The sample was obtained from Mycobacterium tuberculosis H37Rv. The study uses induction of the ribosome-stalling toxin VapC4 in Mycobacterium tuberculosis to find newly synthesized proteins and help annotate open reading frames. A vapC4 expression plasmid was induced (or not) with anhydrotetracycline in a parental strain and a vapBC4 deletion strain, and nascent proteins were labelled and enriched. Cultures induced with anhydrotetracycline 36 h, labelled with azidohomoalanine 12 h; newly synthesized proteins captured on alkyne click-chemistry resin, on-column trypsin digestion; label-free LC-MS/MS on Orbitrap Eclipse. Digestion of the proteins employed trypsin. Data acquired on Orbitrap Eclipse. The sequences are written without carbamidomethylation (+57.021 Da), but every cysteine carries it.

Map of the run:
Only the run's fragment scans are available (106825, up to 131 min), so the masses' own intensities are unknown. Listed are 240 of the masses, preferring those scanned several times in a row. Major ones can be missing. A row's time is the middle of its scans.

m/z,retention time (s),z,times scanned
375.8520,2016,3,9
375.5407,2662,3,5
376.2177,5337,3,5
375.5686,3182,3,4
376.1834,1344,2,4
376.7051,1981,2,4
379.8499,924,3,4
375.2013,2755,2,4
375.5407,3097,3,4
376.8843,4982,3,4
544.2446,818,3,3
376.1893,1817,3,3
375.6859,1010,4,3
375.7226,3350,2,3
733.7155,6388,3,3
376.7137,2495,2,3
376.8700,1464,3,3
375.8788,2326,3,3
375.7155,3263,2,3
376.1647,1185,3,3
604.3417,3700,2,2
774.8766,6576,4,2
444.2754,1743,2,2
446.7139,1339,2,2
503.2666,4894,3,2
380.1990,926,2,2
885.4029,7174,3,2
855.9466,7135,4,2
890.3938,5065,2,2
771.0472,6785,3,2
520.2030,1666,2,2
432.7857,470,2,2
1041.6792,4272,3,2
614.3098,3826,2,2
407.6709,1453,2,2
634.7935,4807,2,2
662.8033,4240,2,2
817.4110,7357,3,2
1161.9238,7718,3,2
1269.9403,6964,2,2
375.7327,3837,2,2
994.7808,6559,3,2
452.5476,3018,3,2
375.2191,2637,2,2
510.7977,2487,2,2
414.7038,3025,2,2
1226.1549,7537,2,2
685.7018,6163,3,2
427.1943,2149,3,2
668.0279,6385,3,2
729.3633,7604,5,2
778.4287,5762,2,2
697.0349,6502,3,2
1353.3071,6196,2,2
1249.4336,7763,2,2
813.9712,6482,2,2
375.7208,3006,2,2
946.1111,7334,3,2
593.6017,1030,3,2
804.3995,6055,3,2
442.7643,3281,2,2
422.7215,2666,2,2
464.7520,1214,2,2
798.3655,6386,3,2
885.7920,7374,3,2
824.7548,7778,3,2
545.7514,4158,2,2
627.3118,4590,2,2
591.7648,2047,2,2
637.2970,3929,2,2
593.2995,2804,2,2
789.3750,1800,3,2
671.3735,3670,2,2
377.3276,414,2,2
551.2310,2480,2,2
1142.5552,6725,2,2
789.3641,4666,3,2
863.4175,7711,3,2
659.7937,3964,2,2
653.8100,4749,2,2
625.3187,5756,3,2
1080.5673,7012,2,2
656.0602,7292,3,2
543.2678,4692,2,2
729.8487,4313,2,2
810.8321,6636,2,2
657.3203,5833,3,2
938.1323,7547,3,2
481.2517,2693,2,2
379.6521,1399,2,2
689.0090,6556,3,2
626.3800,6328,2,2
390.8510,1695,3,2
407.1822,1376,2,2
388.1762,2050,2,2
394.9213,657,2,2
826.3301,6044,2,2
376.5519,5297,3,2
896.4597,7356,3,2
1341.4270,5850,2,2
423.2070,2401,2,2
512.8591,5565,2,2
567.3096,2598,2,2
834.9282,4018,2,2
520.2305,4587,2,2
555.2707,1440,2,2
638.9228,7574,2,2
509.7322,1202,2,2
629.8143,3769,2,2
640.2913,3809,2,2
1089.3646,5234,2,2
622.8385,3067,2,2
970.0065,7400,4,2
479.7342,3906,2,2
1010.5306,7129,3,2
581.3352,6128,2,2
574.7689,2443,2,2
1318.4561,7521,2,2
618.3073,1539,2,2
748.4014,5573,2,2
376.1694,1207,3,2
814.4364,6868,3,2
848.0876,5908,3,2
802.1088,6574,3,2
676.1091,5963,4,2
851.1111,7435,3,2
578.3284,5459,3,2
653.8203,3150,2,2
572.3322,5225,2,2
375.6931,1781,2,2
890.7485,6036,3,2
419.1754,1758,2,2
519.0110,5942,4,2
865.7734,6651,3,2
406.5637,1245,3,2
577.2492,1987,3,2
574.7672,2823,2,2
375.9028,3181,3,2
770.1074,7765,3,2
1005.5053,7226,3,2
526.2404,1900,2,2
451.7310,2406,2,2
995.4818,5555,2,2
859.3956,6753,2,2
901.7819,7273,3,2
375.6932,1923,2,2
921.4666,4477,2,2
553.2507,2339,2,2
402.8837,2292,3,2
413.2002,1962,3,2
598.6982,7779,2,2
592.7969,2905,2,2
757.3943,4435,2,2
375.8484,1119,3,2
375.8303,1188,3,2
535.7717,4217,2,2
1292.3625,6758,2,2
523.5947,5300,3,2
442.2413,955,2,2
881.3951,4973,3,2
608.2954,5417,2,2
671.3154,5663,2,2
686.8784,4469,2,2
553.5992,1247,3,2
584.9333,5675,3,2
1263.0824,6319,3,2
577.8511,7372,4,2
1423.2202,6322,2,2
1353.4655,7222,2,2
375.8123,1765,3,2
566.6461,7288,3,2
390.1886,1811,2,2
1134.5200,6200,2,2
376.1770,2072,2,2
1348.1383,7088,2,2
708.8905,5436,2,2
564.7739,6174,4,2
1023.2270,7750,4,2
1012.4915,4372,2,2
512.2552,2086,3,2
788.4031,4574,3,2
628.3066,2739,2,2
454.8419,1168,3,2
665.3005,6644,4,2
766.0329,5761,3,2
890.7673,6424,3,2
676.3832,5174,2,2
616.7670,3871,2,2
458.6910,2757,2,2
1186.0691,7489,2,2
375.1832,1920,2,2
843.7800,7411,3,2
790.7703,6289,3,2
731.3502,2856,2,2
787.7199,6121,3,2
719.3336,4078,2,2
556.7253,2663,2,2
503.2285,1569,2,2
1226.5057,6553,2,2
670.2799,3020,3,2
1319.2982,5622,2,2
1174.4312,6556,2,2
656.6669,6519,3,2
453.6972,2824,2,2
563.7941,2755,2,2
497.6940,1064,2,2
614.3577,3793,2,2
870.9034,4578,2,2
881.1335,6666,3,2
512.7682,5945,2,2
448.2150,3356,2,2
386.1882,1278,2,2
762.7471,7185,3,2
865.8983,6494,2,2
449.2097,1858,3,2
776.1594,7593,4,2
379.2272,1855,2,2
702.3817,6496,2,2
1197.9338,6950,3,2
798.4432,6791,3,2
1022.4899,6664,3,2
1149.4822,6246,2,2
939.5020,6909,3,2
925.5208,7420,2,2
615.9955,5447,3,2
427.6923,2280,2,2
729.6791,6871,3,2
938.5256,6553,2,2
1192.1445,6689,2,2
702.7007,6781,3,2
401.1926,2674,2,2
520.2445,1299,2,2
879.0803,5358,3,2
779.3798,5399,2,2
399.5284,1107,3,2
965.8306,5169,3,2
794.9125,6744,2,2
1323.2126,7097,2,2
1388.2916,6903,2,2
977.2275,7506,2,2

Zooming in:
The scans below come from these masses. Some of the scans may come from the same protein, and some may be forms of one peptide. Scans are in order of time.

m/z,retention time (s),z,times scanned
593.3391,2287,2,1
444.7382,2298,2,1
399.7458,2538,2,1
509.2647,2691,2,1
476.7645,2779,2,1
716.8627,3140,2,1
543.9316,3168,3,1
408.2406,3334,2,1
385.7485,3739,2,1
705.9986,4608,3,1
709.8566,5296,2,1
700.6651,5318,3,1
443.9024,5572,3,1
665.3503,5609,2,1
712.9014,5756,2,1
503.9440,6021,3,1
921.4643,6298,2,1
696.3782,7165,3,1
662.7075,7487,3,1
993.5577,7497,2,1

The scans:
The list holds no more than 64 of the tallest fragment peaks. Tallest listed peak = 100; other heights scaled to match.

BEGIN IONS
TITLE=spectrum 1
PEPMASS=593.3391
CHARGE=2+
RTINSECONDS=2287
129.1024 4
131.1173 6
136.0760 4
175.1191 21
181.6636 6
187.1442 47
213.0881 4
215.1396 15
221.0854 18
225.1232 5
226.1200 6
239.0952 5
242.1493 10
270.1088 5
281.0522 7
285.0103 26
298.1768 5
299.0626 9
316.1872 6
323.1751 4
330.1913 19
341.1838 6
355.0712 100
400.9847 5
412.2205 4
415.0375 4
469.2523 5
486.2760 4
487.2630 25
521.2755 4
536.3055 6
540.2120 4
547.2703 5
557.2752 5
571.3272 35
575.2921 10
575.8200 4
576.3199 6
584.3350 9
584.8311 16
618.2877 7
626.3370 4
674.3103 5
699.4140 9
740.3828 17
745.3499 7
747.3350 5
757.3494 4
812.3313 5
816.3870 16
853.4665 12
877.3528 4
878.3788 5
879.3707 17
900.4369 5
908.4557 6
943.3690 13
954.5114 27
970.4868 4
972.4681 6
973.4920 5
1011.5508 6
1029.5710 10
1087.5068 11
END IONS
What each peak is: 187.14 [a2] | 954.51 [y8-NH3] | 487.26 [y4] | 175.12 [y1] | 740.38 [y6-NH3] | 584.83 [precursor-NH3++] | 215.14 [b2] | 853.47 [y7-NH3] | 699.41 [b6] | 584.34 [precursor-H2O++] | 316.19 [b3] | 1011.55 [b9] | 298.18 [b3-H2O] | 469.25 [y4-H2O] | 626.34 [y5-NH3] | 486.28 [y8++]
Peptide call: TLTLNRPQSR
Conf.: probable
From: Probable enoyl-CoA hydratase EchA16 (Enoyl hydrase) (Unsaturated acyl-CoA hydratase) (Crotonase) (echA16, I6YEH6)

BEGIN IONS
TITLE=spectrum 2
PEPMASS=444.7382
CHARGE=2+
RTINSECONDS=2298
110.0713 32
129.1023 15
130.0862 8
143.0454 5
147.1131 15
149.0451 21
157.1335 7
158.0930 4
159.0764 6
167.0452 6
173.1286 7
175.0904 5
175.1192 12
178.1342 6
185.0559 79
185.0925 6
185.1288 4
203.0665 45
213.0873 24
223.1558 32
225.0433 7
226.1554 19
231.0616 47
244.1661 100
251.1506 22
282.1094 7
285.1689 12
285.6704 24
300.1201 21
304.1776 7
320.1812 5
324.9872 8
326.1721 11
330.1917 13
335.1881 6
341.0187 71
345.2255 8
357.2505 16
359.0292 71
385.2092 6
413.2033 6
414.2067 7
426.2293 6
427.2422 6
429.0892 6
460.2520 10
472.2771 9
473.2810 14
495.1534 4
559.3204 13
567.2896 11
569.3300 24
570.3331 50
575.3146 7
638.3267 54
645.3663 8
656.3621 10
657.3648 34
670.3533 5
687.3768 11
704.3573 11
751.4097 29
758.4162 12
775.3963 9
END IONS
What each peak is: 638.33 [y6] | 223.16 [a2] | 110.07 [imm(H)] | 751.41 [y7] | 251.15 [b2] | 175.12 [y1] | 567.29 [y5] | 304.18 [b3-H2O] | 158.09 [y1-NH3]
Peptide call: HLAFSTGR
Conf.: secure
From: Putative cytochrome P450 140 (cyp140, P9WPL9)
Likely also present: DDSPDLPK/2 at m/z 443.71, with 147.11 [y1] | 231.06 [b2] | 244.17 [y2] | 357.25 [y3] | 472.28 [y4] | 569.33 [y5] | 656.36 [y6]

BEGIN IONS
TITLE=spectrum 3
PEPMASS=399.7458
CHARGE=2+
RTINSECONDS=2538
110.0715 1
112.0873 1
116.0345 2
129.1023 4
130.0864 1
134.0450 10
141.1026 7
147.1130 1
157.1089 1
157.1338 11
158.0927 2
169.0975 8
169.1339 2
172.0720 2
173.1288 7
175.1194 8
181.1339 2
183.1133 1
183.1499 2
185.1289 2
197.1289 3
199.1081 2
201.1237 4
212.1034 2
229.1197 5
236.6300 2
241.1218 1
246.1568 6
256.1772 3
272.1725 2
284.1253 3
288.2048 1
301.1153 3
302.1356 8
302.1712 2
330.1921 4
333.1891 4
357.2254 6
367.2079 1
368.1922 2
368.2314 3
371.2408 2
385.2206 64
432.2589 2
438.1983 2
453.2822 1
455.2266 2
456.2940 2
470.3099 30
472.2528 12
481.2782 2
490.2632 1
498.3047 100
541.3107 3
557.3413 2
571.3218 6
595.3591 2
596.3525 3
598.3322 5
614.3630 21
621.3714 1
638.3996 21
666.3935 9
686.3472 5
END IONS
What each peak is: 614.36 [y6] | 157.13 [a2] | 175.12 [y1] | 368.23 [y3-NH3] | 596.35 [y6-H2O] | 456.29 [y4] | 557.34 [y5] | 185.13 [b2] | 158.09 [y1-NH3] | 157.11 [y1-H2O] | 112.09 [imm(R-NH3)] | 288.20 [y2]
Peptide call: ALGTAPIR
Conf.: probable
From: Uncharacterized protein Rv1993c (Rv1993c, P9WLP5)
Likely also present: RVEIPAD/2 at m/z 400.22, with 134.05 [y1] | 256.18 [b2] | 302.14 [y3] | 385.22 [b3] | 498.30 [b4] | 595.36 [b5] | 666.39 [b6]

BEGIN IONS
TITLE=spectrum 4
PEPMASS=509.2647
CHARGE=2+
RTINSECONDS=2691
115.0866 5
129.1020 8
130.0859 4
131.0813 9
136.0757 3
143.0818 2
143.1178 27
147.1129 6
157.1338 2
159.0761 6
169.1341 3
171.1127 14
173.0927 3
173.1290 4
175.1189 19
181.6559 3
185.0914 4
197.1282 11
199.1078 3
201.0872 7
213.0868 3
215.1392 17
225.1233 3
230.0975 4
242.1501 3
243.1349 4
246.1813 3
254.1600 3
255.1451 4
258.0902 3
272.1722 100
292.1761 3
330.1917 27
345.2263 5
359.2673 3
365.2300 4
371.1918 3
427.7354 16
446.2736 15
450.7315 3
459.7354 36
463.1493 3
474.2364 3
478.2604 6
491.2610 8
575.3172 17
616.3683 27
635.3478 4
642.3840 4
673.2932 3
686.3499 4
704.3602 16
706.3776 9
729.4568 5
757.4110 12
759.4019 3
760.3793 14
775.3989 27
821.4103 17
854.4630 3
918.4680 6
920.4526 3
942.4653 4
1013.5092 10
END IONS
What each peak is: 775.40 [y7] | 175.12 [y1] | 215.14 [a2] | 575.32 [y5] | 704.36 [y6] | 446.27 [y4] | 345.23 [y3] | 686.35 [y6-H2O] | 243.13 [b2] | 225.12 [b2-H2O]
Peptide call: ELAEETGLR
Conf.: secure
From: Probable conserved membrane protein (Rv2609c, I6YDV4)
Likely also present: TPDAEM(+15.99)IVK/2 at m/z 510.26, with 147.11 [y1] | 199.11 [b2] | 246.18 [y2] | 359.27 [y3] | 635.35 [y5] | 821.41 [y7] | 918.47 [y8]

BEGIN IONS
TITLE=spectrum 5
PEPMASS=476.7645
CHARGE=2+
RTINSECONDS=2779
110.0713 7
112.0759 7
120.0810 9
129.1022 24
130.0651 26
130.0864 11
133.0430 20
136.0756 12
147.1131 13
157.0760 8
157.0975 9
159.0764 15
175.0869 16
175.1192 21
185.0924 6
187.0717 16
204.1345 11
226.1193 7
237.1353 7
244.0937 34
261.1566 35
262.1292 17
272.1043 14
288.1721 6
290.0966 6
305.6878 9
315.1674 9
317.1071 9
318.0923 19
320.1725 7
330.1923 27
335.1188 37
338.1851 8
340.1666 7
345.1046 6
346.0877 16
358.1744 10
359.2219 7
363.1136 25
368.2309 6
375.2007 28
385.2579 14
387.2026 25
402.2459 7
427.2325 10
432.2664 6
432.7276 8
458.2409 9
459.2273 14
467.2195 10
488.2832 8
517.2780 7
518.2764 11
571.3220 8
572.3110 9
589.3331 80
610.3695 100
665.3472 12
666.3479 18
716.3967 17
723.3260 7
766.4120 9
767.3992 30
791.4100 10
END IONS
What each peak is: 610.37 [y5] | 244.09 [b3] | 175.12 [y1] | 187.07 [b2] | 159.08 [a2] | 385.26 [y3] | 305.69 [y5++] | 368.23 [y3-NH3]
Peptide call: DAGVPQPIR
Conf.: secure
From: Probable conserved membrane protein (Rv2609c, I6YDV4)

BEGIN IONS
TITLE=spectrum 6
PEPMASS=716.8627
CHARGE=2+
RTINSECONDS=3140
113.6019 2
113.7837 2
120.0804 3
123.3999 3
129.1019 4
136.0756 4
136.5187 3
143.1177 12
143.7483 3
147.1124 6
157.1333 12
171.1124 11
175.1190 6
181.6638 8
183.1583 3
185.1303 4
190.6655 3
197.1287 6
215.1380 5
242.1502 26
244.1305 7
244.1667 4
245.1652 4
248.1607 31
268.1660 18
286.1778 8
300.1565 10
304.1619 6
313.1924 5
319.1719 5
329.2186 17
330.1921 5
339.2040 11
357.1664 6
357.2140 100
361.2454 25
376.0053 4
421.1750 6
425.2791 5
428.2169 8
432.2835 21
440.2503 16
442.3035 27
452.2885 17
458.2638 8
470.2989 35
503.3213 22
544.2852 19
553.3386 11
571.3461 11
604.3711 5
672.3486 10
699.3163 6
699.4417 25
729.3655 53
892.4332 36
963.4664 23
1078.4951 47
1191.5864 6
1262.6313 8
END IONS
What each peak is: 729.37 [y8] | 1078.50 [y11] | 892.43 [y9] | 242.15 [b3] | 963.47 [y10] | 544.29 [y5] | 143.12 [a2] | 171.11 [b2] | 672.35 [y7] | 300.16 [internal AID] | 1262.63 [y13] | 1191.59 [y12] | 175.12 [y1] | 319.17 [y3] | 136.08 [imm(Y)]
Peptide call: AVAIDAYGGAPQGSR
Conf.: secure
From: Probable conserved membrane protein (Rv2609c, I6YDV4)

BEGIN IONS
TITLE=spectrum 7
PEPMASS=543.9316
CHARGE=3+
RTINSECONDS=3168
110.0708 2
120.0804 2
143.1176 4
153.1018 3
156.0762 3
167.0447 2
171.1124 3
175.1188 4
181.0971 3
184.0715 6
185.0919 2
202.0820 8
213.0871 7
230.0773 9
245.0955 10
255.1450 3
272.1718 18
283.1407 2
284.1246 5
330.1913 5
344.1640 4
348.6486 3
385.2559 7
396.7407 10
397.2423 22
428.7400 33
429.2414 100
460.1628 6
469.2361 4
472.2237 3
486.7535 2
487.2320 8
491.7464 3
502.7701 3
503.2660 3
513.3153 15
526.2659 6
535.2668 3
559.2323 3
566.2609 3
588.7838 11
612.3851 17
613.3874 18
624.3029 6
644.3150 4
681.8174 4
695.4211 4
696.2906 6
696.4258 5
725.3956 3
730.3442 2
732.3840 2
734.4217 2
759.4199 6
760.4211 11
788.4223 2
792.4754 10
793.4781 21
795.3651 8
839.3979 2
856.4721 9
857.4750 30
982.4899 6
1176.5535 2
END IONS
What each peak is: 588.78 [y11++] | 487.23 [y14+++] | 795.37 [y7] | 624.30 [y12++] | 696.29 [y6] | 460.16 [y4] | 681.82 [y13++] | 143.12 [a2] | 348.65 [y6++] | 156.08 [y1] | 171.11 [b2] | 559.23 [y5] | 153.10 [b2-H2O] | 110.07 [imm(H)] | 1176.55 [y11] | 730.34 [y14++]
Peptide call: VAPDAPNAVVHVSCGH
Conf.: probable
From: Acyl-AMP synthetase (fadD31, I6Y7V6)

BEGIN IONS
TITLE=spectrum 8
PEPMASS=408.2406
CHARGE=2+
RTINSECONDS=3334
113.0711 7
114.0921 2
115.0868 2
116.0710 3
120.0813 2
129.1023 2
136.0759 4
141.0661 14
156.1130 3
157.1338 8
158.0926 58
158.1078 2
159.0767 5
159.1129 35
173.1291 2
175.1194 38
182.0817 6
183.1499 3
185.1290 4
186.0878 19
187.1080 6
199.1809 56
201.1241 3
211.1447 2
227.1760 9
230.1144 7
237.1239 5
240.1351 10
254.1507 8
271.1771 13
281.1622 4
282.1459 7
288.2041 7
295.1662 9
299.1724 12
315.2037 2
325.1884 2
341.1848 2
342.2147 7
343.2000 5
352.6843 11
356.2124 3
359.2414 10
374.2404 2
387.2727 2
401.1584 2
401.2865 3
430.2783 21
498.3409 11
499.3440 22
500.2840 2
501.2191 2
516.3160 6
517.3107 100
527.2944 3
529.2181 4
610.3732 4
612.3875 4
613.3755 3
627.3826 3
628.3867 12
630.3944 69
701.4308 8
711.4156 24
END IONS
What each peak is: 517.31 [y5] | 630.39 [y6] | 158.09 [a2] | 175.12 [y1] | 430.28 [y4] | 186.09 [b2] | 141.07 [internal SA-H2O] | 271.18 [a3] | 299.17 [b3] | 359.24 [y3] | 157.13 [internal AL-CO] | 701.43 [y7] | 230.11 [internal SAA] | 288.20 [y2] | 282.15 [b3-NH3] | 342.21 [y3-NH3] | 343.20 [internal ALSA] | 159.08 [internal SA] | 281.16 [b3-H2O] | 185.13 [internal AL] | 612.39 [y6-H2O] | 201.12 [internal LS] | 500.28 [y5-NH3] | 173.13 [internal LS-CO]
Peptide call: NALSAALR
Conf.: secure
From: Probable enoyl-CoA hydratase EchA16 (Enoyl hydrase) (Unsaturated acyl-CoA hydratase) (Crotonase) (echA16, I6YEH6)

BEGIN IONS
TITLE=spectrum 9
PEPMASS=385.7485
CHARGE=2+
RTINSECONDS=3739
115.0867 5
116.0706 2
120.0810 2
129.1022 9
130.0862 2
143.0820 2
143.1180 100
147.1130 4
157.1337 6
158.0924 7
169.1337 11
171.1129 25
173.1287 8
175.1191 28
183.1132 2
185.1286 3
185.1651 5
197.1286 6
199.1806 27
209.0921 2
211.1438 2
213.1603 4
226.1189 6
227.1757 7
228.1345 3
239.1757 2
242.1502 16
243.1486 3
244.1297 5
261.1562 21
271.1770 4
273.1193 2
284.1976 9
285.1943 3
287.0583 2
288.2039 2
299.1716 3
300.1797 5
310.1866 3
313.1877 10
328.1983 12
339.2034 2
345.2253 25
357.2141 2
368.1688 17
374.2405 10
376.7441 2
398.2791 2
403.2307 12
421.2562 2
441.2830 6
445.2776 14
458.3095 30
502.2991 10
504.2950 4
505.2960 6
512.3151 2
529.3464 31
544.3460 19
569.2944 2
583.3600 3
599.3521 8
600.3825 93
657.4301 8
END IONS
What each peak is: 143.12 [a2] | 600.38 [y6] | 529.35 [y5] | 458.31 [y4] | 175.12 [y1] | 345.23 [y3] | 171.11 [b2] | 242.15 [b3] | 328.20 [y3-NH3] | 313.19 [b4] | 284.20 [internal IGI] | 158.09 [y1-NH3] | 441.28 [y4-NH3] | 157.13 [internal IA-CO] | 115.09 [internal AA-CO] | 271.18 [y2-NH3] | 285.19 [a4] | 185.13 [internal IA] | 583.36 [y6-NH3] | 376.74 [precursor-H2O++] | 288.20 [y2] | 143.08 [internal AA] | 512.32 [y5-NH3]
Peptide call: GIAAIGIR
Conf.: secure
From: Putative cytochrome P450 140 (cyp140, P9WPL9)

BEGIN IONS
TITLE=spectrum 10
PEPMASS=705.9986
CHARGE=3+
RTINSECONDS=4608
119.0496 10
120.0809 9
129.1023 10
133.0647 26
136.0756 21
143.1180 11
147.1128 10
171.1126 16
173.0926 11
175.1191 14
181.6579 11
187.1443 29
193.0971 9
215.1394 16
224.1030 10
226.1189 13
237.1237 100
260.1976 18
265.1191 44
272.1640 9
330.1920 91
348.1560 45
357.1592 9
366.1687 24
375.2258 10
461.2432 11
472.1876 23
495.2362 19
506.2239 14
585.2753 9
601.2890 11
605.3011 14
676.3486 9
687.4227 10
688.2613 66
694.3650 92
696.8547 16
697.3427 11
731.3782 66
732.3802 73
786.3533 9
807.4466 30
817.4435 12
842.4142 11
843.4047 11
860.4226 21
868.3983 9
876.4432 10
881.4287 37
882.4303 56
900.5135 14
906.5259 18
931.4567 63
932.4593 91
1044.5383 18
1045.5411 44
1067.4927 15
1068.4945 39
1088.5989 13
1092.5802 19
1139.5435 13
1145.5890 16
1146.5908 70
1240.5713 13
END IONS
What each peak is: 1068.49 [b9] | 136.08 [imm(Y)] | 175.12 [y1] | 605.30 [y5] | 1240.57 [b11] | 842.41 [y16-H2O++] | 876.44 [y8] | 676.35 [y6] | 585.28 [b10++] | 868.40 [b7]
Peptide call: NHYPQDIEATAAEASPM(+15.99)VR
Conf.: probable
From: Acyl-AMP synthetase (fadD31, I6Y7V6)
Likely also present: TYTIAEPCVDIK/2 at m/z 705.35, with 147.11 [y1] | 260.20 [y2] | 265.12 [b2] | 366.17 [b3] | 375.23 [y3] | 731.38 [y6] | 860.42 [y7] | 931.46 [y8] | 1044.54 [y9] | 1145.59 [y10]

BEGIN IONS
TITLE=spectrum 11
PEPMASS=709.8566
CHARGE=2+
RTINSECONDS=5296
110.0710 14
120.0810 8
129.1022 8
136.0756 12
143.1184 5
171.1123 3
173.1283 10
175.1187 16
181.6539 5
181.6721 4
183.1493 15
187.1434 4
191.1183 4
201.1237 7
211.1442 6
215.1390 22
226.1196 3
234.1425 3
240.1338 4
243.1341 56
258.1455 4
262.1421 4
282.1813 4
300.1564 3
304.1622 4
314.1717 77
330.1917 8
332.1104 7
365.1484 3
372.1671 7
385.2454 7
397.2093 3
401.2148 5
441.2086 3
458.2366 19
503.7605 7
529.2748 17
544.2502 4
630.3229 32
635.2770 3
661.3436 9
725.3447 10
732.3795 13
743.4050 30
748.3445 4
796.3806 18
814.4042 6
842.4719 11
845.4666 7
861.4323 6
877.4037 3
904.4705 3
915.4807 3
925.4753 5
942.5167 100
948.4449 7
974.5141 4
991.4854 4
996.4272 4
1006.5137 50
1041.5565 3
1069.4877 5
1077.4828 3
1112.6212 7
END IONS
What each peak is: 175.12 [y1] | 332.11 [b3] | 861.43 [y7] | 748.34 [y6] | 974.51 [y8] | 304.16 [y2]
Peptide call: TDDILLIDTDER
Conf.: probable
From: Probable enoyl-CoA hydratase EchA16 (Enoyl hydrase) (Unsaturated acyl-CoA hydratase) (Crotonase) (echA16, I6YEH6)
Likely also present: EKEAADGIEGSVTVLTAGPER/3 at m/z 710.36, with 258.15 [b2] | 401.21 [y3] | 458.24 [y4] | 529.27 [y5] | 630.32 [y6] | 743.41 [y7] | 842.47 [y8]

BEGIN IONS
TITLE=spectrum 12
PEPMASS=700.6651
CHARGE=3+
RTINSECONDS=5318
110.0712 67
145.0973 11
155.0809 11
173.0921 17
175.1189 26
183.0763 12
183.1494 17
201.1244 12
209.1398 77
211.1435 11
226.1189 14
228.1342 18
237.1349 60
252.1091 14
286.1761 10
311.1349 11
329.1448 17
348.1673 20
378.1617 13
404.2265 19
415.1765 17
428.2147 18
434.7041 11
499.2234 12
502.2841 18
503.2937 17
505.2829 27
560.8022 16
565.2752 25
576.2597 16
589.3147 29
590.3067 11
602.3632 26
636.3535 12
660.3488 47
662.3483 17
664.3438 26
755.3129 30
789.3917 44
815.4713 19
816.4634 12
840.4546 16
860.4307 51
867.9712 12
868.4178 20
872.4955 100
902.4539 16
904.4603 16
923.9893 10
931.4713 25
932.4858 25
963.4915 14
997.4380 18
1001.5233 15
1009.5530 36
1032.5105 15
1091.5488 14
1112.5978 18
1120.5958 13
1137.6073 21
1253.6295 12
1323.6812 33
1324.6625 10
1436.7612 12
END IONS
Compared with scan 10, the neutral mass is about 16.00 Da lighter. Shared peaks include scan 10's y1. Shifted by that mass: scan 10's y5 to 589.31, y6 to 660.35, y8 to 860.43.
What each peak is: 110.07 [imm(H)] | 860.43 [y8] | 660.35 [y6] | 789.39 [y7] | 755.31 [b6] | 589.31 [y5] | 664.34 [y13-H2O++] | 175.12 [y1] | 931.47 [y9] | 502.28 [y4] | 997.44 [b8] | 415.18 [b3] | 576.26 [b10-H2O++] | 1032.51 [y10] | 252.11 [b2] | 378.16 [b6++] | 499.22 [b8++] | 434.70 [b7++]
Peptide call: NHYPQDIEATAAEASPMVR
Conf.: secure
From: Acyl-AMP synthetase (fadD31, I6Y7V6)
Likely also present: HVEAQVIADQHGNVVVAGTR/3 at m/z 700.70, with 237.13 [b2] | 404.23 [y4] | 503.29 [y5] | 565.28 [b5] | 602.36 [y6] | 815.47 [y8] | 872.50 [y9] | 963.49 [b9] | 1009.55 [y10] | 1091.55 [b10] | 1137.61 [y11] | 1323.68 [y13] | 1436.76 [y14]

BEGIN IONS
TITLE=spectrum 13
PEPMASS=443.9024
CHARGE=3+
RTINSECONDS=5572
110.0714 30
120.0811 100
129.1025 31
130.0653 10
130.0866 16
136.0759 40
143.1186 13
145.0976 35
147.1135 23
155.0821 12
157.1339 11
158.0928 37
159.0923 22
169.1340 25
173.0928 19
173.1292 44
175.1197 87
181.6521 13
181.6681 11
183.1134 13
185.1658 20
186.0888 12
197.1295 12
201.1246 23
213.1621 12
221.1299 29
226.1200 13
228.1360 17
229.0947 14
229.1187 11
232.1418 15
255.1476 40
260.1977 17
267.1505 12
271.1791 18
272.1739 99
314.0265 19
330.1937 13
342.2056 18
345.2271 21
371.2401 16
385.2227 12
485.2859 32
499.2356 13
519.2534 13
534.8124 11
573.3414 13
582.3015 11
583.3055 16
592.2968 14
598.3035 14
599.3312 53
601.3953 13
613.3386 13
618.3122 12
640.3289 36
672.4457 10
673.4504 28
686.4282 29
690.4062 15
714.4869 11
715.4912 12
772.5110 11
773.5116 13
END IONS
What each peak is: 120.08 [imm(F)] | 272.17 [y2] | 175.12 [y1] | 599.33 [y5] | 255.15 [y2-NH3] | 158.09 [a2] | 485.29 [y4] | 371.24 [y3] | 186.09 [b2] | 267.15 [b3-H2O] | 582.30 [y5-NH3]
Peptide call: NAVEGFLNNVPR
Conf.: secure
From: Acyl-AMP synthetase (fadD31, I6Y7V6)

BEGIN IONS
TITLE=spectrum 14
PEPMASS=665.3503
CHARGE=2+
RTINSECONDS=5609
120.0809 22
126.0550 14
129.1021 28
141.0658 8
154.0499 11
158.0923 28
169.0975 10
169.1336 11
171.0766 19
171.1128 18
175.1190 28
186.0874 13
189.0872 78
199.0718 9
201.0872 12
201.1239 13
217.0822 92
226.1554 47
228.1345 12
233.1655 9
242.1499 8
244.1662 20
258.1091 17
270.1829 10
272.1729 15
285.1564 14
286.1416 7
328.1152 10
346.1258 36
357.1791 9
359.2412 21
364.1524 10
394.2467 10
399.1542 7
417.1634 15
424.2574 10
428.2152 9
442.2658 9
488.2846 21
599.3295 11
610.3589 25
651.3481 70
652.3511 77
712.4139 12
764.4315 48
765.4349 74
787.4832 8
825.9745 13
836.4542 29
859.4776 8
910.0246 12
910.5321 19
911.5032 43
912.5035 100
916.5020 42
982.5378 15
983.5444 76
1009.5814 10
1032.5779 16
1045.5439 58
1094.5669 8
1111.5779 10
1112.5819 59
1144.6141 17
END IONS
The same neutral mass as scan 13, in a different charge state. Shared peaks include that scan's b2, y1, y2 and y5.
What each peak is: 1045.54 [y9] | 916.50 [y8] | 175.12 [y1] | 158.09 [a2] | 120.08 [imm(F)] | 1144.61 [y10] | 272.17 [y2] | 285.16 [b3] | 186.09 [b2] | 712.41 [y6] | 599.33 [y5] | 859.48 [y7]
Peptide call: NAVEGFLNNVPR
Conf.: secure
From: Acyl-AMP synthetase (fadD31, I6Y7V6)
Likely also present: SEEAFIYEAIR/2 at m/z 664.33, with 217.08 [b2] | 346.13 [b3] | 359.24 [y3] | 417.16 [b4] | 488.28 [y4] | 651.35 [y5] | 764.43 [y6] | 911.50 [y7] | 982.54 [y8] | 1111.58 [y9]

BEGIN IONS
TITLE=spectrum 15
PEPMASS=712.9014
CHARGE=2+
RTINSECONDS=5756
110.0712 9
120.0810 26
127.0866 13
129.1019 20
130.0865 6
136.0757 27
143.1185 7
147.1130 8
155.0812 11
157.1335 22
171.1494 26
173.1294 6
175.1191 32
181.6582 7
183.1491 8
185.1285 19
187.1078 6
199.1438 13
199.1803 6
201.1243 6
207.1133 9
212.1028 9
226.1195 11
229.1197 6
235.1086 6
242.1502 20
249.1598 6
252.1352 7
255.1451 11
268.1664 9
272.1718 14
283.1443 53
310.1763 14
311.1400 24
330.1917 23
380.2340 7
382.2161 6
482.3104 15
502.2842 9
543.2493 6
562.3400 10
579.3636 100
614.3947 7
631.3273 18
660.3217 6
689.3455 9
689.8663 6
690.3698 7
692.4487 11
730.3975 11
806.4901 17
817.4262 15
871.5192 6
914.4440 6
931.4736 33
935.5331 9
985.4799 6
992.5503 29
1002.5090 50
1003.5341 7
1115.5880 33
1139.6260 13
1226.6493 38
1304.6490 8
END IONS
What each peak is: 579.36 [y5] | 1226.65 [y11] | 175.12 [y1] | 992.55 [y9] | 171.15 [a2] | 120.08 [imm(F)] | 806.49 [y7] | 482.31 [y4] | 199.14 [b2] | 1139.63 [y10] | 692.45 [y6] | 562.34 [y5-NH3] | 935.53 [y8] | 268.17 [b3-H2O]
Peptide call: VVSFGENLPPPLR
Conf.: secure
From: Putative cytochrome P450 140 (cyp140, P9WPL9)

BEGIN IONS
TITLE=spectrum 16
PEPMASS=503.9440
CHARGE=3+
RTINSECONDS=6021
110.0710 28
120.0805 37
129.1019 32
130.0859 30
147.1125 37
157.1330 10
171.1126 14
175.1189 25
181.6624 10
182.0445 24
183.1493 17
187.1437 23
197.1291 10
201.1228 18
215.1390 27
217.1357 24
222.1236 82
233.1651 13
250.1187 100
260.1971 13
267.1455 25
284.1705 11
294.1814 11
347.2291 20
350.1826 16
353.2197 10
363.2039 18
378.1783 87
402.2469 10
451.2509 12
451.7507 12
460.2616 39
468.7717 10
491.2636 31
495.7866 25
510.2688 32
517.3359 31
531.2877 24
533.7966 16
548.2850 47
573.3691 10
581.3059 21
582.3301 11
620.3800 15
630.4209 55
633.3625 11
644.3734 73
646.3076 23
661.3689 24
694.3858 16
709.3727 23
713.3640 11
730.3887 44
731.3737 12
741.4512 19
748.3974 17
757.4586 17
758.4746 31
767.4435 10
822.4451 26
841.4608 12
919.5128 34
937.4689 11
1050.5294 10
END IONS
What each peak is: 120.08 [imm(F)] | 147.11 [y1] | 129.10 [y1-H2O] | 510.27 [y4] | 491.26 [y9-H2O++] | 130.09 [y1-NH3] | 110.07 [imm(H)] | 215.14 [a2] | 267.15 [y2-NH3] | 581.31 [y5] | 694.39 [y6] | 841.46 [y7] | 284.17 [y2]
Peptide call: ELIGPSAFLAPEHK at M+1
Conf.: probable
From: Conserved protein (Rv3463, I6X7D4)

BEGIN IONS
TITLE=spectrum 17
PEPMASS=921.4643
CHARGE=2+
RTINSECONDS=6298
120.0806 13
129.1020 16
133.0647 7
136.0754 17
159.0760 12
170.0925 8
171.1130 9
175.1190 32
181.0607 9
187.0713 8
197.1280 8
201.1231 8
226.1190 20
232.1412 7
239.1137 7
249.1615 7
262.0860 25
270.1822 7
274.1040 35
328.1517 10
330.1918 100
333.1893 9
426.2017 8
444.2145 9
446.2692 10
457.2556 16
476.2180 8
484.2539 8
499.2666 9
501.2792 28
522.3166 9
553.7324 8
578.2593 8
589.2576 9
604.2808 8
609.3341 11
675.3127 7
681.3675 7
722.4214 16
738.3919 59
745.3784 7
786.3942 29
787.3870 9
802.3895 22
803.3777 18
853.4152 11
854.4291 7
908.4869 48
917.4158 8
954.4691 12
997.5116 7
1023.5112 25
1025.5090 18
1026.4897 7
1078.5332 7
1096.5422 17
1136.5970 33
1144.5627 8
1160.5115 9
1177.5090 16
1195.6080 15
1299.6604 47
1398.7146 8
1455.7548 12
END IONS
What each peak is: 908.49 [y8] | 1299.66 [y11] | 274.10 [b3] | 1136.60 [y10] | 175.12 [y1] | 1023.51 [y9] | 136.08 [imm(Y)] | 722.42 [y6] | 159.08 [b2] | 1455.75 [y13] | 609.33 [y5] | 446.27 [y4] | 333.19 [y3] | 444.21 [b5] | 426.20 [b5-H2O] | 270.18 [internal LGV] | 232.14 [y2]
Peptide call: TGDLGVYLDGELYITGR
Conf.: secure
From: Acyl-AMP synthetase (fadD31, I6Y7V6)

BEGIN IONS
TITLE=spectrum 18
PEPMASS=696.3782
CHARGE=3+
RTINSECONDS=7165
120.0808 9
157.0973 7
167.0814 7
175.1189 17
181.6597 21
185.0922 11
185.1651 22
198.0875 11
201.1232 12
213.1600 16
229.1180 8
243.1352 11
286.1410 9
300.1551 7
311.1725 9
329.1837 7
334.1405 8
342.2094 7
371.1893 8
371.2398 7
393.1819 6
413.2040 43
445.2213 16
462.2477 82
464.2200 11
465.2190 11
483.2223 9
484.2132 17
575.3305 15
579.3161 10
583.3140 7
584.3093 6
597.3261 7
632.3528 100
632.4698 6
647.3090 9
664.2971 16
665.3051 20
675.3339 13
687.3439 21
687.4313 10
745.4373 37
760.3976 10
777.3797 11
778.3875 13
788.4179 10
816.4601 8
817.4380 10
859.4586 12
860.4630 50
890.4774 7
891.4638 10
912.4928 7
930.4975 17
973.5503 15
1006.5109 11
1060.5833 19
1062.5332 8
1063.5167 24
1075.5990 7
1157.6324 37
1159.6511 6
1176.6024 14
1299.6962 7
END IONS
What each peak is: 632.35 [y5] | 462.25 [y3] | 860.46 [y7] | 413.20 [internal PSLD] | 745.44 [y6] | 1157.63 [y10] | 185.17 [a2] | 1060.58 [y9] | 930.50 [b9] | 175.12 [y1] | 445.22 [y3-NH3] | 213.16 [b2] | 575.33 [y4] | 973.55 [y8] | 675.33 [b6] | 859.46 [b8] | 201.12 [internal SL] | 185.09 [internal PS] | 243.14 [internal LE] | 788.42 [b7] | 579.32 [y10++] | 286.14 [internal DIG] | 120.08 [imm(F)] | 229.12 [internal LD] | 334.14 [internal EFG] | 1299.70 [y12] | 300.16 [internal GEL] | 167.08 [internal PS-H2O] | 157.10 [internal PS-CO] | 912.49 [b9-H2O]
Peptide call: VLEFGELAAPSLDIGIPW(+3.99)R
Conf.: probable
From: Putative cytochrome P450 140 (cyp140, P9WPL9)

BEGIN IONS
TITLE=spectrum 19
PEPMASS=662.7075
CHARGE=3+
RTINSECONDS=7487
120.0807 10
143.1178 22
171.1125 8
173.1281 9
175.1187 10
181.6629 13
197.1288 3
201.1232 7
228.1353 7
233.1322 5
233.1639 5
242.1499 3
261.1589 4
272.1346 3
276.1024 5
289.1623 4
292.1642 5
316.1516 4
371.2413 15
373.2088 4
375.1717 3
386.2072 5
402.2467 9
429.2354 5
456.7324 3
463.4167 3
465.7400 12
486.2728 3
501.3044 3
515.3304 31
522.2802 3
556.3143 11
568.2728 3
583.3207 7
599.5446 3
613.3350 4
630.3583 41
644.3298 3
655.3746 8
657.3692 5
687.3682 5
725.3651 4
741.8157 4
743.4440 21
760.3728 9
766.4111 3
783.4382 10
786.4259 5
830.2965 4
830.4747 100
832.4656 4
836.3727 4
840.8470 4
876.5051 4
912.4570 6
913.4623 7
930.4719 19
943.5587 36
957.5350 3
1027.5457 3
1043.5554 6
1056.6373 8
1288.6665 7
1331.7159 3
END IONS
What each peak is: 830.47 [y7] | 630.36 [y5] | 943.56 [y8] | 515.33 [y4] | 143.12 [a2] | 743.44 [y6] | 930.47 [b9] | 556.31 [b6] | 783.44 [b8] | 175.12 [y1] | 402.25 [y3] | 173.13 [internal LS-CO] | 171.11 [b2] | 1056.64 [y9] | 655.37 [b7] | 228.14 [b3] | 201.12 [internal LS] | 913.46 [b9-H2O iso1] | 1043.56 [b10] | 912.46 [b9-H2O] | 657.37 [y11-H2O++] | 386.21 [internal GTNL] | 429.24 [internal LSID] | 276.10 [internal QM(+15.99)] | 316.15 [internal SID] | 289.16 [y2] | 613.34 [y5-NH3] | 375.17 [internal VQM(+15.99)] | 272.13 [y2-NH3] | 766.41 [b8-NH3]
Peptide call: AVGTNLVQM(+15.99)ILSIDLLNR
Conf.: secure
From: Acyl-AMP synthetase (fadD31, I6Y7V6)

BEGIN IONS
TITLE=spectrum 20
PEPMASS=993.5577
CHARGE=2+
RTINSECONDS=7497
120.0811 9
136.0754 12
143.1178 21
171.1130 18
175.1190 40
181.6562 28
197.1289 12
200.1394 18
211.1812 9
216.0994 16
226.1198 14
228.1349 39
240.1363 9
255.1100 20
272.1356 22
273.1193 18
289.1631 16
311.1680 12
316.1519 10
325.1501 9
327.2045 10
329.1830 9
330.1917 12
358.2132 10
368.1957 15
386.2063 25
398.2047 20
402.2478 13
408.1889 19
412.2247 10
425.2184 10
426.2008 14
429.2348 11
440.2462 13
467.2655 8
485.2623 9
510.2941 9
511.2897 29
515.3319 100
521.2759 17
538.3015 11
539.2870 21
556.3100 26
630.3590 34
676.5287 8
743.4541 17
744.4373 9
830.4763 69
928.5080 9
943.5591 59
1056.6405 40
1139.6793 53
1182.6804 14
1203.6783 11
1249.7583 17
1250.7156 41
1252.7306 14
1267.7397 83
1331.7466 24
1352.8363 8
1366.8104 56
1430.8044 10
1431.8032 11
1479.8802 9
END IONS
Same neutral mass as scan 19, at another charge and at about the same time. Recurring here: scan 19's y1, y2, y3, y4, y5, y7, y8 and y9.
What each peak is: 515.33 [y4] | 1267.74 [y11-CH4SO] | 830.48 [y7] | 943.56 [y8] | 1366.81 [y12-CH4SO] | 1139.68 [y10-CH4SO] | 175.12 [y1] | 1056.64 [y9] | 228.13 [b3] | 630.36 [y5] | 556.31 [b6] | 386.21 [internal GTNL] | 1331.75 [y11] | 272.14 [y2-NH3] | 143.12 [a2] | 539.29 [b6-NH3] | 255.11 [internal GTN-H2O] | 171.11 [b2] | 200.14 [a3] | 273.12 [internal GTN] | 289.16 [y2] | 216.10 [internal TN] | 426.20 [b5-NH3] | 402.25 [y3] | 1431.80 [y12 iso1] | 538.30 [b6-H2O] | 429.23 [internal LSID] | 1203.68 [y10] | 425.22 [b5-H2O] | 327.20 [internal NLV] | 1430.80 [y12] | 316.15 [internal SID] | 329.18 [b4]
Peptide call: AVGTNLVQM(+15.99)ILSIDLLNR
Conf.: secure
From: Acyl-AMP synthetase (fadD31, I6Y7V6)

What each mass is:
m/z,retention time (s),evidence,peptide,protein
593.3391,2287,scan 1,TLTLNRPQSR,echA16
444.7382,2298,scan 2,HLAFSTGR,cyp140
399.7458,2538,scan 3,ALGTAPIR,Rv1993c
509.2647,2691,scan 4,ELAEETGLR,Probable conserved membrane protein (I6YDV4)
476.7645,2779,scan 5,DAGVPQPIR,Probable conserved membrane protein (I6YDV4)
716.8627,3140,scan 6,AVAIDAYGGAPQGSR,Probable conserved membrane protein (I6YDV4)
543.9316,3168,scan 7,VAPDAPNAVVHVSCGH,fadD31
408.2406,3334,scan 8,NALSAALR,echA16
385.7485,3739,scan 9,GIAAIGIR,cyp140
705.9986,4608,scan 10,NHYPQDIEATAAEASPM(+15.99)VR,fadD31
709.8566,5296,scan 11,TDDILLIDTDER,echA16
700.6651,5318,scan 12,NHYPQDIEATAAEASPMVR,fadD31
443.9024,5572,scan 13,NAVEGFLNNVPR,fadD31
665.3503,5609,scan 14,NAVEGFLNNVPR,fadD31
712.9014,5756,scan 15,VVSFGENLPPPLR,cyp140
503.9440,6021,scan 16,ELIGPSAFLAPEHK at M+1,Conserved protein (I6X7D4)
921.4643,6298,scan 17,TGDLGVYLDGELYITGR,fadD31
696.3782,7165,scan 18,VLEFGELAAPSLDIGIPW(+3.99)R,cyp140
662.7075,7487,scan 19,AVGTNLVQM(+15.99)ILSIDLLNR,fadD31
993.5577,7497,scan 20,AVGTNLVQM(+15.99)ILSIDLLNR,fadD31

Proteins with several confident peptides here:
- Scans 1, 8 and 11: 3 peptides of Probable enoyl-CoA hydratase EchA16 (Enoyl hydrase) (Unsaturated acyl-CoA hydratase) (Crotonase) (echA16, I6YEH6). These scans cover residues 2-13 and 16-33 of its 249 residues.
- Scans 2, 9, 15 and 18: 4 peptides of Putative cytochrome P450 140 (cyp140, P9WPL9). These scans cover residues 16-23, 80-92, 189-207 and 371-378 of its 438 residues.
- Scans 4, 5 and 6: 3 peptides of Probable conserved membrane protein (Rv2609c, I6YDV4). These scans cover residues 56-70, 234-242 and 343-351 of its 351 residues.
- Scans 7, 10, 12, 13, 14, 17, 19 and 20: 5 peptides of Acyl-AMP synthetase (fadD31, I6Y7V6). These scans cover residues 154-165, 217-234, 391-406, 484-500 and 511-529 of its 620 residues.